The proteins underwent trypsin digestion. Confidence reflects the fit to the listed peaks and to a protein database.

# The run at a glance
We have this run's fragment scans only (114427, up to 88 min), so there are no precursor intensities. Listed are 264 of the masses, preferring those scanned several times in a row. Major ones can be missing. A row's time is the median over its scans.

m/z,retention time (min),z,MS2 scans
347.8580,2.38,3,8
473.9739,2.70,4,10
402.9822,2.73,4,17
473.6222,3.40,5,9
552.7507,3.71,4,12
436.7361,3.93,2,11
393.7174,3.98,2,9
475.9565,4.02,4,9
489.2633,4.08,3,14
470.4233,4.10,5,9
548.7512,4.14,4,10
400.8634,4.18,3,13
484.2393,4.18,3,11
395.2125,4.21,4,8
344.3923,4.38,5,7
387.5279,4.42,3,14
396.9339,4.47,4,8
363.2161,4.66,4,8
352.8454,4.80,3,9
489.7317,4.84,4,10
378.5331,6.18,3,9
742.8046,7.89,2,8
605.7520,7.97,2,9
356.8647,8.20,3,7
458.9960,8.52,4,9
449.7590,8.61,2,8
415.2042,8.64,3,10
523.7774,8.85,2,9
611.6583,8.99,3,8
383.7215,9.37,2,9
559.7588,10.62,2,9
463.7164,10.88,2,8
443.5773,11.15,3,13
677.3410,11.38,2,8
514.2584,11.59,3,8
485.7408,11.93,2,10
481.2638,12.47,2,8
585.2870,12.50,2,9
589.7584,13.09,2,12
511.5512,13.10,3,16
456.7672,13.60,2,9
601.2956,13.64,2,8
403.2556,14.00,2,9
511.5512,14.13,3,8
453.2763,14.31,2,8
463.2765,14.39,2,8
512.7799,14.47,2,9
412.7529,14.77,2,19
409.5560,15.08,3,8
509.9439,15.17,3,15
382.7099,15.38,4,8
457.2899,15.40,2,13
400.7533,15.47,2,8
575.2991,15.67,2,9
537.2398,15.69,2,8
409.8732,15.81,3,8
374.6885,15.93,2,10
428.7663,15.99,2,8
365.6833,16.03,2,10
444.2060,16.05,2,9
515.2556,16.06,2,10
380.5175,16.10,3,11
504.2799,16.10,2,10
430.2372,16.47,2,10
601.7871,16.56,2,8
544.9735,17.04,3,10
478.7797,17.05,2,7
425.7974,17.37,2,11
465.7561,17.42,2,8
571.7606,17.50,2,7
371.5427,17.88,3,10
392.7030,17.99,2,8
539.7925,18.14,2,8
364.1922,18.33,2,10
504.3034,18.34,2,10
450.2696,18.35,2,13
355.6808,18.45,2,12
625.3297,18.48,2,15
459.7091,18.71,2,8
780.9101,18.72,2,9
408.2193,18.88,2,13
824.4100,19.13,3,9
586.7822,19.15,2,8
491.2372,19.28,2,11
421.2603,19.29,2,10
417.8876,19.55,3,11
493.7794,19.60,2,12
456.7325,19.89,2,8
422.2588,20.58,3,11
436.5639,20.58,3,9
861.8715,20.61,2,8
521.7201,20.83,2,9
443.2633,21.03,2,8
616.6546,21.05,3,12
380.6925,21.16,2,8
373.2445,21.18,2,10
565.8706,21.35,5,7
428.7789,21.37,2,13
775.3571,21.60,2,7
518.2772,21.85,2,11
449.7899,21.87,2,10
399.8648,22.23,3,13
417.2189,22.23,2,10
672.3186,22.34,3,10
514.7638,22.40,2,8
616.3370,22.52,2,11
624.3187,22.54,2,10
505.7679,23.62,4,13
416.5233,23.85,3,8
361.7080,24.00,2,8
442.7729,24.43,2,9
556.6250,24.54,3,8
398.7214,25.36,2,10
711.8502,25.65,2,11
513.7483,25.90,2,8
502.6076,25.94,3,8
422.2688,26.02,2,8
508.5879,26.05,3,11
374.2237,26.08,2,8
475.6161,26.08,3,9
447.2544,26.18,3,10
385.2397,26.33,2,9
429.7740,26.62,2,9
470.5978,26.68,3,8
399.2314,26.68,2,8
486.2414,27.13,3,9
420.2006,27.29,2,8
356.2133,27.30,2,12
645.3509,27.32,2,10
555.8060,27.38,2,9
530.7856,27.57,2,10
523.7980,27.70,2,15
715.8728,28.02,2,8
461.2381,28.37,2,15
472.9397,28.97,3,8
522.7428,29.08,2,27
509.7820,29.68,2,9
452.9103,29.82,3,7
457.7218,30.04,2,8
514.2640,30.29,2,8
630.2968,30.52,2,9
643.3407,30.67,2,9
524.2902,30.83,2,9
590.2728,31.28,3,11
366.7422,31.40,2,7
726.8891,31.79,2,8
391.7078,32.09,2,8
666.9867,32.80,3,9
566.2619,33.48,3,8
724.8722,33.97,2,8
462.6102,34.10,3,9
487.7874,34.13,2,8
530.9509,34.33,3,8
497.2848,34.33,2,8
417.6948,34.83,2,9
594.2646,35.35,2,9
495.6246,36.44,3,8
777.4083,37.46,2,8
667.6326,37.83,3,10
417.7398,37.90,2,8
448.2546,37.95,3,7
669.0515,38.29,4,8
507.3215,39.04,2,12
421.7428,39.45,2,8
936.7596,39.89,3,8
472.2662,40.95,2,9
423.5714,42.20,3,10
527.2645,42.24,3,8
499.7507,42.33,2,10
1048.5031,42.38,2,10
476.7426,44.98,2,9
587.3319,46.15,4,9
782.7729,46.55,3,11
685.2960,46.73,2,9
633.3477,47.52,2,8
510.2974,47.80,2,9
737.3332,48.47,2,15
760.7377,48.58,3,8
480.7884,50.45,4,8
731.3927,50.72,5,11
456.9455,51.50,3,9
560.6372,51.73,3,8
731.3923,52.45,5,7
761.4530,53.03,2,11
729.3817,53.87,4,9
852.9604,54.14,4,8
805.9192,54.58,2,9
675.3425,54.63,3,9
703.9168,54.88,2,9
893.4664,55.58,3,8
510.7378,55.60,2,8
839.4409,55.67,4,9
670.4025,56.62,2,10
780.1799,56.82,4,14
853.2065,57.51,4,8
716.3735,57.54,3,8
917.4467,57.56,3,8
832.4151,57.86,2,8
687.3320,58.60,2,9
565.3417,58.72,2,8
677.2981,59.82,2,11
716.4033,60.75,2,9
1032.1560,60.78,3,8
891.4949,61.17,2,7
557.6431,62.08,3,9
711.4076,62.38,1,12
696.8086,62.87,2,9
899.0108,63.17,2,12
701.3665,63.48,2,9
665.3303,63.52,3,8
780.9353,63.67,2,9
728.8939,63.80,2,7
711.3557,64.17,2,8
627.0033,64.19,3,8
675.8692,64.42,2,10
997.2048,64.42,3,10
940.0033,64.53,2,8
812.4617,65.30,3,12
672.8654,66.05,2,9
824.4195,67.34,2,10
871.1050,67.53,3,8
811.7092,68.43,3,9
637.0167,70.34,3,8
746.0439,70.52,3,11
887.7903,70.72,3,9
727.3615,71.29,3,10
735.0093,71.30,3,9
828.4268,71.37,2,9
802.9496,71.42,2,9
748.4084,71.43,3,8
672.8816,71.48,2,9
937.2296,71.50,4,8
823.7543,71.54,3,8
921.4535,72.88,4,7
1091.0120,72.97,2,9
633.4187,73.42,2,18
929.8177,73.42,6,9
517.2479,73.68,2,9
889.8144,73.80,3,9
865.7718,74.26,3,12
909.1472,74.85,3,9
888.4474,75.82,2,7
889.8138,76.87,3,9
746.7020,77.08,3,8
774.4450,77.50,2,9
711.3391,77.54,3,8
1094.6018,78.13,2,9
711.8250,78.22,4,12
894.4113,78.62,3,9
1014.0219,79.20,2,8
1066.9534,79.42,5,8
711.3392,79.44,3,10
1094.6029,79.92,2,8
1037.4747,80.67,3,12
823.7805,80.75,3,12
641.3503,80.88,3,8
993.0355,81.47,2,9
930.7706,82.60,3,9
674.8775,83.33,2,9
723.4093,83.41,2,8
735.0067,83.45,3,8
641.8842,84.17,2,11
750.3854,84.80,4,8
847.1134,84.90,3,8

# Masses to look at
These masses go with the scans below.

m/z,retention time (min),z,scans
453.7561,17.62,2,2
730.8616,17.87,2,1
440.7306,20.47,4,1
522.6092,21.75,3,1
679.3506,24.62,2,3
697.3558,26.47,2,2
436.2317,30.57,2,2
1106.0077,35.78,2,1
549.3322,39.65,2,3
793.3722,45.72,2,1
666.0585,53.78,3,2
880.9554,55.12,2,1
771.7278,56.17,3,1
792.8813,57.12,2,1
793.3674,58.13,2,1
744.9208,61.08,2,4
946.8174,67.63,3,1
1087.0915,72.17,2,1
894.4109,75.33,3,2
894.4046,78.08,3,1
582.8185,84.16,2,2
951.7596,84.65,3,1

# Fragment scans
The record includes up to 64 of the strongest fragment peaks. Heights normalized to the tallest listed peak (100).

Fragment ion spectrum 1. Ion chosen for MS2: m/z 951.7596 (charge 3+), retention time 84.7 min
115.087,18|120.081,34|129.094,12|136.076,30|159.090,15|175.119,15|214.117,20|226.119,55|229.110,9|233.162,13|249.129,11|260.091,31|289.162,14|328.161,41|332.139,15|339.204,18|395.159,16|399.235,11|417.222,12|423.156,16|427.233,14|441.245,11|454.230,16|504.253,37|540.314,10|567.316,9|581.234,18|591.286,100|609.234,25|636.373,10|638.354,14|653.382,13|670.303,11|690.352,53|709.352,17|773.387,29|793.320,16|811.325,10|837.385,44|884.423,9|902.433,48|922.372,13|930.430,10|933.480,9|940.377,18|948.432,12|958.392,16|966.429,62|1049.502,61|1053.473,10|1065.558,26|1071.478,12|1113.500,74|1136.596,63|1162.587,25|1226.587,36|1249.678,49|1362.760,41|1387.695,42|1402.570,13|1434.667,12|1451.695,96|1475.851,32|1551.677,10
Potential peptides:
  SGDYWTTFIDDTPQLFEM(+15.99)VSSQNR - firm, 99%
Matched peaks: y1 = 175.119, y2 = 289.162, y3 = 417.222, y4 = 504.253, y5 = 591.286, y6 = 690.352, y7 = 837.385, y8 = 966.429, y9 = 1113.500, y10 = 1226.587, y12 = 1451.695, y16^2+ = 948.432, b3 = 260.091, b4 = 423.156, b5 = 609.234, b7 = 811.325, b8 = 958.392, b9 = 1071.478, b12 = 1402.570, y7-CH4SO = 773.387, y8-CH4SO = 902.433, y9-CH4SO = 1049.502, y10-CH4SO = 1162.587, y12-CH4SO = 1387.695, y12-NH3 = 1434.667, b7-H2O = 793.320, b8-H2O = 940.377, b9-H2O = 1053.473, a4 = 395.159, a5 = 581.234, prec-CH4SO^3+ = 930.430, internal PQ = 226.119, internal PQL = 339.204, Imm-F = 120.081, Imm-Y = 136.076, Imm-W = 159.090
Likely interfering peptide: VNNVLLIADQLAAISGYK (2+), giving b2 = 214.117, b3 = 328.161, b4 = 427.233, y4 = 454.230, b5 = 540.314, y5 = 567.316, y6 = 638.354, y10 = 1065.558, y11 = 1136.596, y12 = 1249.678, y13 = 1362.760, y14 = 1475.851

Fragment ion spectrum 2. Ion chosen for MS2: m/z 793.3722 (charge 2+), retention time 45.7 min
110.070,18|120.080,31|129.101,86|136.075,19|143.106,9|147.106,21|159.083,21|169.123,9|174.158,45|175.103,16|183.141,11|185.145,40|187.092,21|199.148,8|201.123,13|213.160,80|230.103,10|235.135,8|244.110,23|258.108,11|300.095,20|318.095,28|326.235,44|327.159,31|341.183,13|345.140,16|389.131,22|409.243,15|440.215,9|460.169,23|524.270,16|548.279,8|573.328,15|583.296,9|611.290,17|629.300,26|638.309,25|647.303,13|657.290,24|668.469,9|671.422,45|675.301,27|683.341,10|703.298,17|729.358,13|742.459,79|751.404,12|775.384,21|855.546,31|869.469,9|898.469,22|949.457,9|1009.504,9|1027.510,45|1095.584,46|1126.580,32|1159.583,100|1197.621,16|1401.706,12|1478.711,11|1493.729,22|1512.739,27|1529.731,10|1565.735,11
Potential peptides:
  DSDAAVEFINN(+0.98)YVK - good, 95%
Matched peaks: y3 = 409.243, y4 = 524.270, y5 = 638.309, y6 = 751.404, y7 = 898.469, y8 = 1027.510, y9 = 1126.580, y10 = 1197.621, b3 = 318.095, b4 = 389.131, b5 = 460.169, y1-H2O = 129.101, y8-H2O = 1009.504, y12-H2O^2+ = 683.341, internal DAA = 258.108, internal SDAA = 345.140, Imm-F = 120.080, Imm-Y = 136.075

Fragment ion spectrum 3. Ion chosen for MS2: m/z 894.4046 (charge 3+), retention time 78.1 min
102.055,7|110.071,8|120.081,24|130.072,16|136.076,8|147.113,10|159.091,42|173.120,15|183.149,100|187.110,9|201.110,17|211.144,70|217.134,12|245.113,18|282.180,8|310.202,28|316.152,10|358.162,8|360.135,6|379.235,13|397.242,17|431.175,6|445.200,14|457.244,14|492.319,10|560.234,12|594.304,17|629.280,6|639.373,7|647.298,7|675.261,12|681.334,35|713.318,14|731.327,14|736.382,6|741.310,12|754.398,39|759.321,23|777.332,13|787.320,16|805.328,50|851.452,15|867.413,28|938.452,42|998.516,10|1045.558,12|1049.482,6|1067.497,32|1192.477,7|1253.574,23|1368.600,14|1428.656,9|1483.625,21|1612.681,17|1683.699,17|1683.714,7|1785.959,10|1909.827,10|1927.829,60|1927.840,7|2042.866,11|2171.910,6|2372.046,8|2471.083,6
Potential peptides:
  PIVSIEDPFAEDDWEAWSHFYK - good, 90%
Matched peaks: y1 = 147.113, y3 = 457.244, y4 = 594.304, y5 = 681.334, y6 = 867.413, y7 = 938.452, y8 = 1067.497, y9 = 1253.574, y10 = 1368.600, y11 = 1483.625, y12 = 1612.681, y13 = 1683.714, y15 = 1927.829, y16 = 2042.866, y17 = 2171.910, y20 = 2471.083, b2 = 211.144, b4 = 397.242, b6 = 639.373, b7 = 754.398, b8 = 851.452, b9 = 998.516, b13 = 1428.656, b20 = 2372.046, y8-H2O = 1049.482, y15-H2O = 1909.827, b4-H2O = 379.235, b5-H2O = 492.319, b7-H2O = 736.382, a2 = 183.149, internal VS = 187.110, internal IED = 358.162, internal PFAED = 560.234, internal PFAEDD = 675.261, Imm-E = 102.055, Imm-H = 110.071, Imm-F = 120.081, Imm-Y = 136.076, Imm-W = 159.091

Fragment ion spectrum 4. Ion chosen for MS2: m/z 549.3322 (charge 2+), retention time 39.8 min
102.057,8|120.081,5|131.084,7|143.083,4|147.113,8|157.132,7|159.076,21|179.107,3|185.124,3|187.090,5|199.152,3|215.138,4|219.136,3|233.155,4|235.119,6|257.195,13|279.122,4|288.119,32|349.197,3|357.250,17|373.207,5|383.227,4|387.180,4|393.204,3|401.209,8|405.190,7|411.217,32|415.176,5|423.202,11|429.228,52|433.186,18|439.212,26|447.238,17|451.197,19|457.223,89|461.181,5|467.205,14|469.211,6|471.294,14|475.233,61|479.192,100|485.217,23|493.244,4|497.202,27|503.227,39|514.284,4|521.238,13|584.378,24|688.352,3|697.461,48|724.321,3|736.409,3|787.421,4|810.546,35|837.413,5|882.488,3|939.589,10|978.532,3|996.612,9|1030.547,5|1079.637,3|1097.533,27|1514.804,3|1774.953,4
Potential peptides:
  TGEIIINPLK - firm, 99%
Matched peaks: y1 = 147.113, y3 = 357.250, y4 = 471.294, y5 = 584.378, y6 = 697.461, y7 = 810.546, y8 = 939.589, y9 = 996.612, b2 = 159.076, b3 = 288.119, b5 = 514.284

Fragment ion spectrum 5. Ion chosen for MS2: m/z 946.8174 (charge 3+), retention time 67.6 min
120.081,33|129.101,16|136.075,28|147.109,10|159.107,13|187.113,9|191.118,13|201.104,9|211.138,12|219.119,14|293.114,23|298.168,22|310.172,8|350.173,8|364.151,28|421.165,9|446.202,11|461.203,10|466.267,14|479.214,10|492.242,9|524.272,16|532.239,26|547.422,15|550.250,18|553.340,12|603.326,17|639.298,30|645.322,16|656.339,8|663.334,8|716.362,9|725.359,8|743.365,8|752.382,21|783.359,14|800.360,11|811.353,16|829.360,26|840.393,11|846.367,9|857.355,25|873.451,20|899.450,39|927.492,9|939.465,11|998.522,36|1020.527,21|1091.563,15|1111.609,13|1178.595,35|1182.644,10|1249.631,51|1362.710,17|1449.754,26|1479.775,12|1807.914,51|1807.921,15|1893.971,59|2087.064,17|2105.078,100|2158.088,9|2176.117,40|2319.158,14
Potential peptides:
  SVYEALAPISPNFSIASAFGNVHGVYK - firm, 99%
Matched peaks: y2 = 310.172, y4 = 466.267, y5 = 603.326, y8 = 873.451, y9 = 1020.527, y10 = 1091.563, y11 = 1178.595, y12 = 1249.631, y13 = 1362.710, y14 = 1449.754, y17 = 1807.914, y20 = 2105.078, y21 = 2176.117, b3 = 350.173, b4 = 479.214, b5 = 550.250, b6 = 663.334, y1-H2O = 129.101, y18-NH3^2+ = 939.465, y20-H2O = 2087.064, b4-H2O = 461.203, b5-H2O = 532.239, b6-H2O = 645.322, b7-H2O = 716.362, internal YE = 293.114, internal YEA = 364.151, internal SPNF = 446.202, internal PISPNF = 656.339, Imm-F = 120.081, Imm-Y = 136.075

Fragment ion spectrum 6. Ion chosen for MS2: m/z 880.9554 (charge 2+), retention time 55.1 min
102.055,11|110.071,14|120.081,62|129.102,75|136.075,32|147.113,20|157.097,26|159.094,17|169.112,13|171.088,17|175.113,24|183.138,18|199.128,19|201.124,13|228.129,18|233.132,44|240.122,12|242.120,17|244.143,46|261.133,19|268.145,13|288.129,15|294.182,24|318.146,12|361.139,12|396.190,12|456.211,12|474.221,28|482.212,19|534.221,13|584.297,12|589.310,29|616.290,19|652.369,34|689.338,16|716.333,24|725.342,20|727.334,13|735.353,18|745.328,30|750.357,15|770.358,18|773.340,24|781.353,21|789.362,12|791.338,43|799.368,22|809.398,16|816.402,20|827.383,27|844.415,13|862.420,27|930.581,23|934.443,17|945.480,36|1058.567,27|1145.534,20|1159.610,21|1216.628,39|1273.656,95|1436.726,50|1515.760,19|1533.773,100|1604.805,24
Potential peptides:
  GVAPYGGTLNEIWLDR - fair, 70%
  GVAPYGGTLNELWLDR - speculative, 30%
I/L variants: identical fragment masses.
Matched peaks for the first candidate: y4 = 589.310, y7 = 945.480, y8 = 1058.567, y9 = 1159.610, y10 = 1216.628, y11 = 1273.656, y12 = 1436.726, y13 = 1533.773, y14 = 1604.805, b2 = 157.097, y13-H2O = 1515.760, a2 = 129.102, internal PYG = 318.146, Imm-E = 102.055, Imm-Y = 136.075, Imm-W = 159.094

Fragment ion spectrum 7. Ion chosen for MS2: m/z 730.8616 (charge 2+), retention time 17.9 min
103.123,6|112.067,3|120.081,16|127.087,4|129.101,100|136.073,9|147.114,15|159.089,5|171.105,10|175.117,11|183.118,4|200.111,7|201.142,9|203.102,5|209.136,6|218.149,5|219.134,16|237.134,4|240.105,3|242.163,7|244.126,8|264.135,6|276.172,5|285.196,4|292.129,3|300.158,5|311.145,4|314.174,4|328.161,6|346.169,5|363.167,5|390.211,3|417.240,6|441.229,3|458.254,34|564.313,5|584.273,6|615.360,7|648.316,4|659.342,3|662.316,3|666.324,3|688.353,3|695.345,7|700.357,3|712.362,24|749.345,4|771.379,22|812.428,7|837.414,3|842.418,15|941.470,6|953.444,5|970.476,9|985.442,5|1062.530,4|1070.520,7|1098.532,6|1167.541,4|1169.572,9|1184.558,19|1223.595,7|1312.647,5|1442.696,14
Potential peptides:
  FKNEETFFAQAK isolated at M+1 - firm, 99%
Matched peaks: y1 = 147.114, y2 = 218.149, y4 = 417.240, y5 = 564.313, y7 = 812.428, y8 = 941.470, y9 = 1070.520, y10 = 1184.558, y11 = 1312.647, b2 = 276.172, b3 = 390.211, b6 = 749.345, y1-H2O = 129.101, y10-NH3 = 1167.541, y10-NH3^2+ = 584.273, Imm-F = 120.081

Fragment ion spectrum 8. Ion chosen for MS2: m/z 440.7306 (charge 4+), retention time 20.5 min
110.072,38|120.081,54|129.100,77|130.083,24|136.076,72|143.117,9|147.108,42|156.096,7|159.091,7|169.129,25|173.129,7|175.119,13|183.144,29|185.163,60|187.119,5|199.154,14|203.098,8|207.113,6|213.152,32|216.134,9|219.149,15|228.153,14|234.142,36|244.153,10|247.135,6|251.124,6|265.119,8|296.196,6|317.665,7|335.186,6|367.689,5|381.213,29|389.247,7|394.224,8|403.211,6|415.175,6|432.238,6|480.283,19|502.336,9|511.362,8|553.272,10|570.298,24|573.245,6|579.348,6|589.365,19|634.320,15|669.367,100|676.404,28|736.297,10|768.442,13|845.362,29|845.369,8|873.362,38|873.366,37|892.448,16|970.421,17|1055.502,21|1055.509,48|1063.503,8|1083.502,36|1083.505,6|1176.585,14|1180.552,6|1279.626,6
Potential peptides:
  YSAHNYHPLPVVFSK isolated at M+1 - firm, 99%
Matched peaks: y2 = 234.142, y3 = 381.213, y4 = 480.283, y5 = 579.348, y6 = 676.404, b5 = 573.245, b6 = 736.297, b7 = 873.362, b8 = 970.421, b9 = 1083.502, b10 = 1180.552, b11 = 1279.626, y2-H2O = 216.134, a7 = 845.369, a9 = 1055.509, internal PVV = 296.196, internal HNY = 415.175, Imm-H = 110.072, Imm-F = 120.081, Imm-Y = 136.076

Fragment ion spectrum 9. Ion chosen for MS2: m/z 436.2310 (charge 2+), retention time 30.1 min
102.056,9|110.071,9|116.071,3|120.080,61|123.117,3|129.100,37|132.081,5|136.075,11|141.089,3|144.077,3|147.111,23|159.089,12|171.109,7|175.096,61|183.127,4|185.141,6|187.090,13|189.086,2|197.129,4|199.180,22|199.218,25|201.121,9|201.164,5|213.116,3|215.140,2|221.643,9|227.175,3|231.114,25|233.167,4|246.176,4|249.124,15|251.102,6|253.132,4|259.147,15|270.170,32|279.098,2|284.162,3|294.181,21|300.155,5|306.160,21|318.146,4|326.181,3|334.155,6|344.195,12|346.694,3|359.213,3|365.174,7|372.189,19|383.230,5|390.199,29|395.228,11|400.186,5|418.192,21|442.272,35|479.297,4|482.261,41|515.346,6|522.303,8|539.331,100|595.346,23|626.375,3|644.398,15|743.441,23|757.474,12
Potential peptides:
  EFLSTFK - firm, 98%
Matched peaks: y1 = 147.111, y2 = 294.181, y3 = 395.228, y4 = 482.261, y5 = 595.346, b3 = 390.199, b3-H2O = 372.189, a1 = 102.056, a2 = 249.124, Imm-F = 120.080

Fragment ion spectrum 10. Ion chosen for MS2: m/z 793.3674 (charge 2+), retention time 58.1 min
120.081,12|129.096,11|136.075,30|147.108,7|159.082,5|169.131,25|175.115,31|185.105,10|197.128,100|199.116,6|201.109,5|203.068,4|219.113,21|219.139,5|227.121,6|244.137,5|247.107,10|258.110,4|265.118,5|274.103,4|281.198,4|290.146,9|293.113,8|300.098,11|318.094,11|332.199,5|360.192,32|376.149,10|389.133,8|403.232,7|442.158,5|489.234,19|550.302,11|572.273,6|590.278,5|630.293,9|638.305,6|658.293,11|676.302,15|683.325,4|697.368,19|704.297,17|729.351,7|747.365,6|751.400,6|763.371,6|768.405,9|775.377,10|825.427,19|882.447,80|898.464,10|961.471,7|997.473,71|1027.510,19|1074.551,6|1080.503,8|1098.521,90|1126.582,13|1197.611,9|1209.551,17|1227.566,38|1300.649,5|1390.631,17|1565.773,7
Potential peptides:
  DSDAAVEFIN(+0.98)NYVK - tentative, 45%
  DSDAAVEFINN(+0.98)YVK - tentative, 40%
  none of these - speculative, 15%
These differ only in where the modification sits.
Matched peaks for the first candidate: y5 = 638.305, y6 = 751.400, y7 = 898.464, y8 = 1027.510, y9 = 1126.582, y10 = 1197.611, b2 = 203.068, b3 = 318.094, b4 = 389.133, y12-H2O^2+ = 683.325, b5-H2O = 442.158, Imm-F = 120.081, Imm-Y = 136.075

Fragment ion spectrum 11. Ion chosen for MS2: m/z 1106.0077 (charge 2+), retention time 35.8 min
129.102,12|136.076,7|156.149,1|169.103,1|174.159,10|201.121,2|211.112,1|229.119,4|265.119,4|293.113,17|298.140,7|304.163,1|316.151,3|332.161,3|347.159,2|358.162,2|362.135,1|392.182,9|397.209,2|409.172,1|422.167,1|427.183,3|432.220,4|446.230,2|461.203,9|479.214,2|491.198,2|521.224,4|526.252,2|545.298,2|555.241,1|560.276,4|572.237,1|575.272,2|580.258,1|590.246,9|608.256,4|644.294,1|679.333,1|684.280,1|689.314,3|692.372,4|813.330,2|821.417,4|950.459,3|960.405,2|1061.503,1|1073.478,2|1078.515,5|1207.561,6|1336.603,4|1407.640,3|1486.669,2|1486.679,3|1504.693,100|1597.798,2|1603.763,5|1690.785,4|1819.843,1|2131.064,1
Potential peptides:
  YEVESVPAEEQEEFIQER - firm, 99%
Matched peaks: y2 = 304.163, y3 = 432.220, y5 = 692.372, y6 = 821.417, y7 = 950.459, y8 = 1078.515, y9 = 1207.561, y10 = 1336.603, y11 = 1407.640, y12 = 1504.693, y13 = 1603.763, y14 = 1690.785, y15 = 1819.843, b2 = 293.113, b3 = 392.182, b4 = 521.224, b5 = 608.256, y12-H2O = 1486.679, b5-H2O = 590.246, b6-H2O = 689.314, a2 = 265.119, a5 = 580.258, internal EV = 229.119, internal PAE = 298.140, internal VES = 316.151, internal EVE = 358.162, internal VPAE = 397.209, internal PAEE = 427.183, internal PAEEQ = 555.241, internal PAEEQE = 684.280, Imm-Y = 136.076

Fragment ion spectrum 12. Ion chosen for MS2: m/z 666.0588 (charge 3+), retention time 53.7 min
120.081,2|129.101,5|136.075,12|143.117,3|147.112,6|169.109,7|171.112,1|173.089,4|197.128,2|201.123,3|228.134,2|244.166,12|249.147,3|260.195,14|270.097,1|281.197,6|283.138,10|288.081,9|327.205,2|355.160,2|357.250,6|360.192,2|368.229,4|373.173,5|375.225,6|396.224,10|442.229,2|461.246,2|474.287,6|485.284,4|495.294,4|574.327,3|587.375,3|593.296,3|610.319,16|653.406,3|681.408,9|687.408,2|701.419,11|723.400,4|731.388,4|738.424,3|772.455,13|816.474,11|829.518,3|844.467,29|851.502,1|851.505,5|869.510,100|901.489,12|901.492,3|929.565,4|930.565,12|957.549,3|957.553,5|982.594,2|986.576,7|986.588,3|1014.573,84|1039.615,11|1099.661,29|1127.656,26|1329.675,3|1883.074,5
Potential peptides:
  ISQRPVYLGLPANLVDLK - firm, 99%
Matched peaks: y1 = 147.112, y2 = 260.195, y3 = 375.225, y4 = 474.287, y5 = 587.375, y6 = 701.419, y7 = 772.455, y8 = 869.510, y9 = 982.594, y10 = 1039.615, y17 = 1883.074, b2 = 201.123, b4 = 485.284, b6 = 681.408, b7 = 844.467, b8 = 957.553, b9 = 1014.573, b10 = 1127.656, y1-H2O = 129.101, y8-H2O = 851.502, a6 = 653.406, a7 = 816.474, a9 = 986.576, a10 = 1099.661, internal LG-CO = 143.117, internal LG = 171.112, internal PV = 197.128, internal NL = 228.134, internal PAN = 283.138, internal NLV = 327.205, internal PVY = 360.192, internal LPAN = 396.224, internal NLVD = 442.229, internal PANLV = 495.294, internal PANLVD = 610.319, Imm-Y = 136.075

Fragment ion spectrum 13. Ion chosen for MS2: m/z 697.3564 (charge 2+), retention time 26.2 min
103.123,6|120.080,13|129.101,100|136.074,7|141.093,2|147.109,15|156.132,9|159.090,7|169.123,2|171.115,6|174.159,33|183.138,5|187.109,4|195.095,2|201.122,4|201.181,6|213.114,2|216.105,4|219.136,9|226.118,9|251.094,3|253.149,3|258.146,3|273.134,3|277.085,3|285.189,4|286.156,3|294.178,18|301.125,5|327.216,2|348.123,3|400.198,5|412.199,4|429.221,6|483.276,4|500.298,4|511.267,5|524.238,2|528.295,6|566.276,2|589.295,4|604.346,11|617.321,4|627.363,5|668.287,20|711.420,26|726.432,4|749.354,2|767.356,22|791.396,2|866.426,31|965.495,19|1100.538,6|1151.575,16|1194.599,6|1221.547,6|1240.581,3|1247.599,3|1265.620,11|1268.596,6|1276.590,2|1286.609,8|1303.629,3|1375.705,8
Potential peptides:
  KNWVVVGSDDFK - firm, 99%
Matched peaks: y2 = 294.178, y4 = 524.238, y6 = 668.287, y7 = 767.356, y8 = 866.426, y9 = 965.495, y10 = 1151.575, y11 = 1265.620, b3 = 429.221, b4 = 528.295, b5 = 627.363, b6 = 726.432, b10 = 1100.538, b11 = 1247.599, y1-H2O = 129.101, y7-H2O = 749.354, b2-NH3 = 226.118, b3-NH3 = 412.199, b4-NH3 = 511.267, a4 = 500.298, internal NWV = 400.198, Imm-F = 120.080, Imm-W = 159.090

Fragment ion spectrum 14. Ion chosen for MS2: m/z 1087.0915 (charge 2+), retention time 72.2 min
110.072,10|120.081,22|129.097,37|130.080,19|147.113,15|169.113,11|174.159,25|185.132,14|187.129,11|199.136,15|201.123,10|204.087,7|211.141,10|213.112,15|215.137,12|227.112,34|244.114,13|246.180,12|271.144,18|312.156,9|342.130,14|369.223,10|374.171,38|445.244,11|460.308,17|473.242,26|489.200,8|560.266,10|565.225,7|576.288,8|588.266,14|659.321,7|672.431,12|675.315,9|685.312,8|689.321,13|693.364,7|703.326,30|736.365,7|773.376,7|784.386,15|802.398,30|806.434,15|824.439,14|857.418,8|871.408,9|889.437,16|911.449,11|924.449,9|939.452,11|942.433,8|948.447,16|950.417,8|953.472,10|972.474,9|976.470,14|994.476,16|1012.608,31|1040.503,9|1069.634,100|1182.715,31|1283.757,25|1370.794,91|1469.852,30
Potential peptides:
  LTDPEFVSTLGPQDLVTIVK isolated at M+1 - firm, 99%
Matched peaks: y1 = 147.113, y2 = 246.180, y4 = 460.308, y9 = 1012.608, y10 = 1069.634, y11 = 1182.715, y12 = 1283.757, y13 = 1370.794, y14 = 1469.852, b2 = 215.137, b6 = 703.326, b7 = 802.398, b8 = 889.437, b3-H2O = 312.156, b6-H2O = 685.312, b7-H2O = 784.386, b8-H2O = 871.408, b9-H2O = 972.474, internal VT = 201.123, internal DPE = 342.130, internal PEF = 374.171, internal PEFV = 473.242, internal DPEF = 489.200, Imm-F = 120.081

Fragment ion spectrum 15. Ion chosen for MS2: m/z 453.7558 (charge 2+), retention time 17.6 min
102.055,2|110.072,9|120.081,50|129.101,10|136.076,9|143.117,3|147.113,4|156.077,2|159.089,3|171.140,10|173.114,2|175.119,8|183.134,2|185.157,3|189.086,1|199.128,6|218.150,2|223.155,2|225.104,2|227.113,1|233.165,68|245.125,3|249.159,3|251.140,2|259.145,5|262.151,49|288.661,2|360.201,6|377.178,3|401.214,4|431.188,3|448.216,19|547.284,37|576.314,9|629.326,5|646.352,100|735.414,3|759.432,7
Potential peptides:
  FIVVADSR - firm, 99%
Matched peaks: y1 = 175.119, y2 = 262.151, y3 = 377.178, y4 = 448.216, y5 = 547.284, y6 = 646.352, y7 = 759.432, y2-NH3 = 245.125, y4-NH3 = 431.188, y6-NH3 = 629.326, a2 = 233.165, Imm-F = 120.081

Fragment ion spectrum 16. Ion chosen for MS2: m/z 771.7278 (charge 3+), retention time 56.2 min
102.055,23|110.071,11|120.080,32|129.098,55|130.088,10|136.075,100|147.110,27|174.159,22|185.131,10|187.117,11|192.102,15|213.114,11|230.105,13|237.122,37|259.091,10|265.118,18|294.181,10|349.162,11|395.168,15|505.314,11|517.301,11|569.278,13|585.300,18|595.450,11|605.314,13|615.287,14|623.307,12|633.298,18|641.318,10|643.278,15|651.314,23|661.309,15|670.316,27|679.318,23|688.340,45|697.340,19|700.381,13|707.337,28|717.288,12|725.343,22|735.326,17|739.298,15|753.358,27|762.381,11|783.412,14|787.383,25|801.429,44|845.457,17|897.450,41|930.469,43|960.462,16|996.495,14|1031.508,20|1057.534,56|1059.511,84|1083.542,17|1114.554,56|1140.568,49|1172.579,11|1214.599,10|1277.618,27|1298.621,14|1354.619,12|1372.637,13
Potential peptides:
  DGRPVYIEELGSVNLTQMYK isolated at M+1 - firm, 99%
Matched peaks: y4 = 569.278, y5 = 670.316, y6 = 783.412, y7 = 897.450, y9 = 1083.542, y10 = 1140.568, b6 = 688.340, b7 = 801.429, b8 = 930.469, b9 = 1059.511, b10 = 1172.579, y1-NH3 = 130.088, b12-H2O = 1298.621, Imm-E = 102.055, Imm-Y = 136.075

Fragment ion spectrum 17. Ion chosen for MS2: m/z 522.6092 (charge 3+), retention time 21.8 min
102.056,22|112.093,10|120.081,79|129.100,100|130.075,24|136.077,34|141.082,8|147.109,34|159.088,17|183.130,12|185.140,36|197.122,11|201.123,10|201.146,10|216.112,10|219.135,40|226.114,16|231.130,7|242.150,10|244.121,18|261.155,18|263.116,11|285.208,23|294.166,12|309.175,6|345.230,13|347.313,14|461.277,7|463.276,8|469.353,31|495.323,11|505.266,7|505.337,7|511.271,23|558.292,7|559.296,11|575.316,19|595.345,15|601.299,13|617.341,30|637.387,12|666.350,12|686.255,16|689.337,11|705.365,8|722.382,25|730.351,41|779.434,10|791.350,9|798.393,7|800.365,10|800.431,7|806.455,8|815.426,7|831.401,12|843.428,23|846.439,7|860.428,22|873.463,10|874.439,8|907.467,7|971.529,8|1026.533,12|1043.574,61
Potential peptides:
  KP(+15.99)IMDEIFNTVNK isolated at M+1 - tentative, 55%
  KPIM(+15.99)DEIFNTVNK isolated at M+1 - tentative, 45%
These differ only in where the modification sits.
Matched peaks for the first candidate: y2 = 261.155, y4 = 461.277, y5 = 575.316, y6 = 722.382, b2 = 242.150, b5 = 601.299, b6 = 730.351, b7 = 843.428, y5-NH3 = 558.292, y6-NH3 = 705.365, Imm-E = 102.056, Imm-F = 120.081, y5-NH3 13C = 559.296

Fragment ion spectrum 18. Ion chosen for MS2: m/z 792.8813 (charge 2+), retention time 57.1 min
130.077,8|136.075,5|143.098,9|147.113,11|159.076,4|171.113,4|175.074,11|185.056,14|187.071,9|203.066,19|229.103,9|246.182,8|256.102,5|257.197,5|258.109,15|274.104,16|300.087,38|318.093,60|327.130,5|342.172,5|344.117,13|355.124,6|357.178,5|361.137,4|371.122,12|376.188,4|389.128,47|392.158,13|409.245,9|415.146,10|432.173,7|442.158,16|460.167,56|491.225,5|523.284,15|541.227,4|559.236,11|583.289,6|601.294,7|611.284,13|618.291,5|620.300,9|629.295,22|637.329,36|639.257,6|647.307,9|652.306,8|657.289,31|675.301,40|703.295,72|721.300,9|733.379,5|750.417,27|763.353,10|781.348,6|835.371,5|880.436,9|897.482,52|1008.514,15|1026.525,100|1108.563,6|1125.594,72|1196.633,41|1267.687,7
Relative to scan 2, this peptide measures about 0.98 Da lighter. The peaks in common include scan 2's b3, b4, b5 and y3. Moved by the same mass: scan 2's y4 to 523.284, y5 to 637.329, y6 to 750.417, y7 to 897.482, y8 to 1026.525.
Potential peptides:
  DSDAAVEFINNYVK - firm, 99%
Matched peaks: y1 = 147.113, y2 = 246.182, y3 = 409.245, y4 = 523.284, y5 = 637.329, y6 = 750.417, y7 = 897.482, y8 = 1026.525, y9 = 1125.594, y10 = 1196.633, b2 = 203.066, b3 = 318.093, b4 = 389.128, b5 = 460.167, b6 = 559.236, y5-NH3 = 620.300, y8-H2O = 1008.514, y9-NH3 = 1108.563, b2-H2O = 185.056, b4-H2O = 371.122, b5-H2O = 442.158, b6-H2O = 541.227, a4 = 361.137, a5 = 432.173, internal DA-CO = 159.076, internal AV = 171.113, internal DA = 187.071, internal DAA = 258.109, internal SDA = 274.104, internal DAAV = 357.178, internal VEF = 376.188, internal NNY = 392.158, internal NNYV = 491.225, Imm-Y = 136.075

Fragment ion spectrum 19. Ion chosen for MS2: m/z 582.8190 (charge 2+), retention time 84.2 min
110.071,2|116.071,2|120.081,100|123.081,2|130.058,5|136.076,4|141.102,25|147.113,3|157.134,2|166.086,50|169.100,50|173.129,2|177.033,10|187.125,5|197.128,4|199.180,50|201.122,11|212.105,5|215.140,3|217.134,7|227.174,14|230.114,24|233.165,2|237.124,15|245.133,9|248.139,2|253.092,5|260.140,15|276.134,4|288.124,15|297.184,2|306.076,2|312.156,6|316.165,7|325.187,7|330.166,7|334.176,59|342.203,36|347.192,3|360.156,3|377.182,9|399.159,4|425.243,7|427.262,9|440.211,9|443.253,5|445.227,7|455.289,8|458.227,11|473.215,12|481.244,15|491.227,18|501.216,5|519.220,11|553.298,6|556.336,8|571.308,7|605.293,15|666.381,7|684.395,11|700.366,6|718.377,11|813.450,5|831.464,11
Potential peptides:
  LIDLTQFPAF - tentative, 50%
  LIDITQFPAF - tentative, 50%
I/L variants: identical fragment masses.
Matched peaks for the first candidate: y1 = 166.086, y2 = 237.124, y3 = 334.176, y4 = 481.244, b2 = 227.174, b3 = 342.203, b4 = 455.289, b5 = 556.336, b6 = 684.395, b7 = 831.464, y3-H2O = 316.165, b6-H2O = 666.381, b7-H2O = 813.450, a2 = 199.180, internal LT-H2O = 197.128, internal TQ-H2O = 212.105, internal LT = 215.140, internal TQ = 230.114, internal QF-CO = 248.139, internal QF = 276.134, internal DLT-H2O = 312.156, internal DLT = 330.166, internal TQF = 377.182, internal IDLT = 443.253, internal DLTQ = 458.227, Imm-F = 120.081

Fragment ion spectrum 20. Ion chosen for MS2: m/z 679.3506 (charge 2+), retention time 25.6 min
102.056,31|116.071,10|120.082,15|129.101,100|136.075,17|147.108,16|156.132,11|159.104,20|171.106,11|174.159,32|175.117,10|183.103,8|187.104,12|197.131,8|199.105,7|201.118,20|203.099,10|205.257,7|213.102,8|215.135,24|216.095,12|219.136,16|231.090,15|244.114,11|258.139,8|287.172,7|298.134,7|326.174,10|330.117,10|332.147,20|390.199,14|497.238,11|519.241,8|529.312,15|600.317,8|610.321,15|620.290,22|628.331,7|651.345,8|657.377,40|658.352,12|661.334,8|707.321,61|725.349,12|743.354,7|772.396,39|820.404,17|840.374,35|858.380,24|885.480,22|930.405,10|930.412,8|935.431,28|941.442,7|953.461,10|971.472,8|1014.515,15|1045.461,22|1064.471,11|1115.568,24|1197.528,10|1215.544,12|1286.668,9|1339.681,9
Potential peptides:
  ELTELNESIPGR - firm, 99%
Matched peaks: y1 = 175.117, y5 = 529.312, y6 = 658.352, y7 = 772.396, y8 = 885.480, y9 = 1014.515, y10 = 1115.568, b3-H2O = 326.174, a1 = 102.056, a2 = 215.135
Likely interfering peptide: EAGKEIDDLEDLSTENEK (3+), giving y3 = 390.199, y4 = 519.241, y5 = 620.290, b6 = 628.331, y6 = 707.321, b7 = 743.354, y7 = 820.404, b8 = 858.380, y8 = 935.431, b9 = 971.472, y9 = 1064.471, b11 = 1215.544

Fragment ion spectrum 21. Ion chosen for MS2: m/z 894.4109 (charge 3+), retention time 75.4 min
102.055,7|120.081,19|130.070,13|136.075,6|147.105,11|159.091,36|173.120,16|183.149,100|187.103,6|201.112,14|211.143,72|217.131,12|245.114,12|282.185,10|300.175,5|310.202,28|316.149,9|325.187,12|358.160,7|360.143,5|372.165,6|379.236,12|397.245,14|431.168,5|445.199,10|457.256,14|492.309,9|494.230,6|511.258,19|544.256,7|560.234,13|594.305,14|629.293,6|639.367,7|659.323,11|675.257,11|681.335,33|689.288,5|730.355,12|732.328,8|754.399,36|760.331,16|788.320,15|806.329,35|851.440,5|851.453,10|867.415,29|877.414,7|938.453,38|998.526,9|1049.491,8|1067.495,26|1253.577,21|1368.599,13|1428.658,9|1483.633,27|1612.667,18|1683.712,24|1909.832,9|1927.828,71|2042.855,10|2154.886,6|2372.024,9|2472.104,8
Same precursor as scan 3, but 3 min earlier. The peaks in common include scan 3's y8, y9, y10, y11, y12, y13, y15 and y16.
Potential peptides:
  PIVSIEDPFAEDDWEAWSHFYK - firm, 99%
Matched peaks: y4 = 594.305, y5 = 681.335, y6 = 867.415, y7 = 938.453, y8 = 1067.495, y9 = 1253.577, y10 = 1368.599, y11 = 1483.633, y12 = 1612.667, y13 = 1683.712, y15 = 1927.828, y16 = 2042.855, b2 = 211.143, b4 = 397.245, b6 = 639.367, b7 = 754.399, b8 = 851.453, b9 = 998.526, b13 = 1428.658, b20 = 2372.024, y8-H2O = 1049.491, y15-H2O = 1909.832, y17-NH3 = 2154.886, b4-H2O = 379.236, a2 = 183.149, internal IED = 358.160, internal SHF = 372.165, internal PFAED = 560.234, internal PFAEDD = 675.257, Imm-E = 102.055, Imm-F = 120.081, Imm-Y = 136.075, Imm-W = 159.091

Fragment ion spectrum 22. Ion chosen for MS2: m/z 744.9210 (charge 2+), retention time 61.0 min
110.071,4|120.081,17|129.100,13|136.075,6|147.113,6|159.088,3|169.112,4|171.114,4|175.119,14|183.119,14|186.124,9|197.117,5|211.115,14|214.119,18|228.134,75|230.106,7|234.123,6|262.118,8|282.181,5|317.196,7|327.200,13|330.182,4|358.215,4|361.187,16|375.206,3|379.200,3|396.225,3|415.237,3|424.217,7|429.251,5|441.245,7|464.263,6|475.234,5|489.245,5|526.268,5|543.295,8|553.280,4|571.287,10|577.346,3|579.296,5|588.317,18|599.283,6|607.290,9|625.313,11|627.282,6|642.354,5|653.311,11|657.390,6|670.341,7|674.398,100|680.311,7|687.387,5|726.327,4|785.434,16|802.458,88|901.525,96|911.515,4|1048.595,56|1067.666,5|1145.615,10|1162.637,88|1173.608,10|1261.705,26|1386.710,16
Potential peptides:
  LNVNFVQPLFAAR - firm, 99%
Matched peaks: y1 = 175.119, y3 = 317.196, y4 = 464.263, y5 = 577.346, y6 = 674.398, y7 = 802.458, y8 = 901.525, y9 = 1048.595, y10 = 1162.637, y11 = 1261.705, b2 = 228.134, b3 = 327.200, b4 = 441.245, b5 = 588.317, b6 = 687.387, y7-NH3 = 785.434, y10-NH3 = 1145.615, b4-NH3 = 424.217, b5-NH3 = 571.287, internal NV-CO = 186.124, internal NV = 214.119, internal NF-CO = 234.123, internal NF = 262.118, internal PLF = 358.215, internal VNF = 361.187, internal PLFA = 429.251, internal NVNF = 475.234, internal NFVQ = 489.245, Imm-F = 120.081

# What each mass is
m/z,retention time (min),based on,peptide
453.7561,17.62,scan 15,FIVVADSR
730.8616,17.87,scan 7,FKNEETFFAQAK isolated at M+1
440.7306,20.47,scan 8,YSAHNYHPLPVVFSK isolated at M+1
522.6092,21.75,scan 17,KP(+15.99)IMDEIFNTVNK isolated at M+1 (site uncertain)
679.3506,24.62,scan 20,ELTELNESIPGR
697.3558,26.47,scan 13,KNWVVVGSDDFK
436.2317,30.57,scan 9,EFLSTFK
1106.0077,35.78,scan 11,YEVESVPAEEQEEFIQER
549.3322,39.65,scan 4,TGEIIINPLK
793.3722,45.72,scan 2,DSDAAVEFINN(+0.98)YVK
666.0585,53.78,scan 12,ISQRPVYLGLPANLVDLK
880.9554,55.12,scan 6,GVAPYGGTLNEIWLDR (I or L uncertain)
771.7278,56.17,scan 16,DGRPVYIEELGSVNLTQMYK isolated at M+1
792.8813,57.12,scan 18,DSDAAVEFINNYVK
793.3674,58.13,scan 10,DSDAAVEFIN(+0.98)NYVK (site uncertain)
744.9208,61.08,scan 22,LNVNFVQPLFAAR
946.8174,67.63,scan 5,SVYEALAPISPNFSIASAFGNVHGVYK
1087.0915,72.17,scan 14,LTDPEFVSTLGPQDLVTIVK isolated at M+1
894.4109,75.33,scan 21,PIVSIEDPFAEDDWEAWSHFYK
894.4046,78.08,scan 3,PIVSIEDPFAEDDWEAWSHFYK
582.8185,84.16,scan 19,LIDLTQFPAF (I or L uncertain)
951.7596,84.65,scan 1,SGDYWTTFIDDTPQLFEM(+15.99)VSSQNR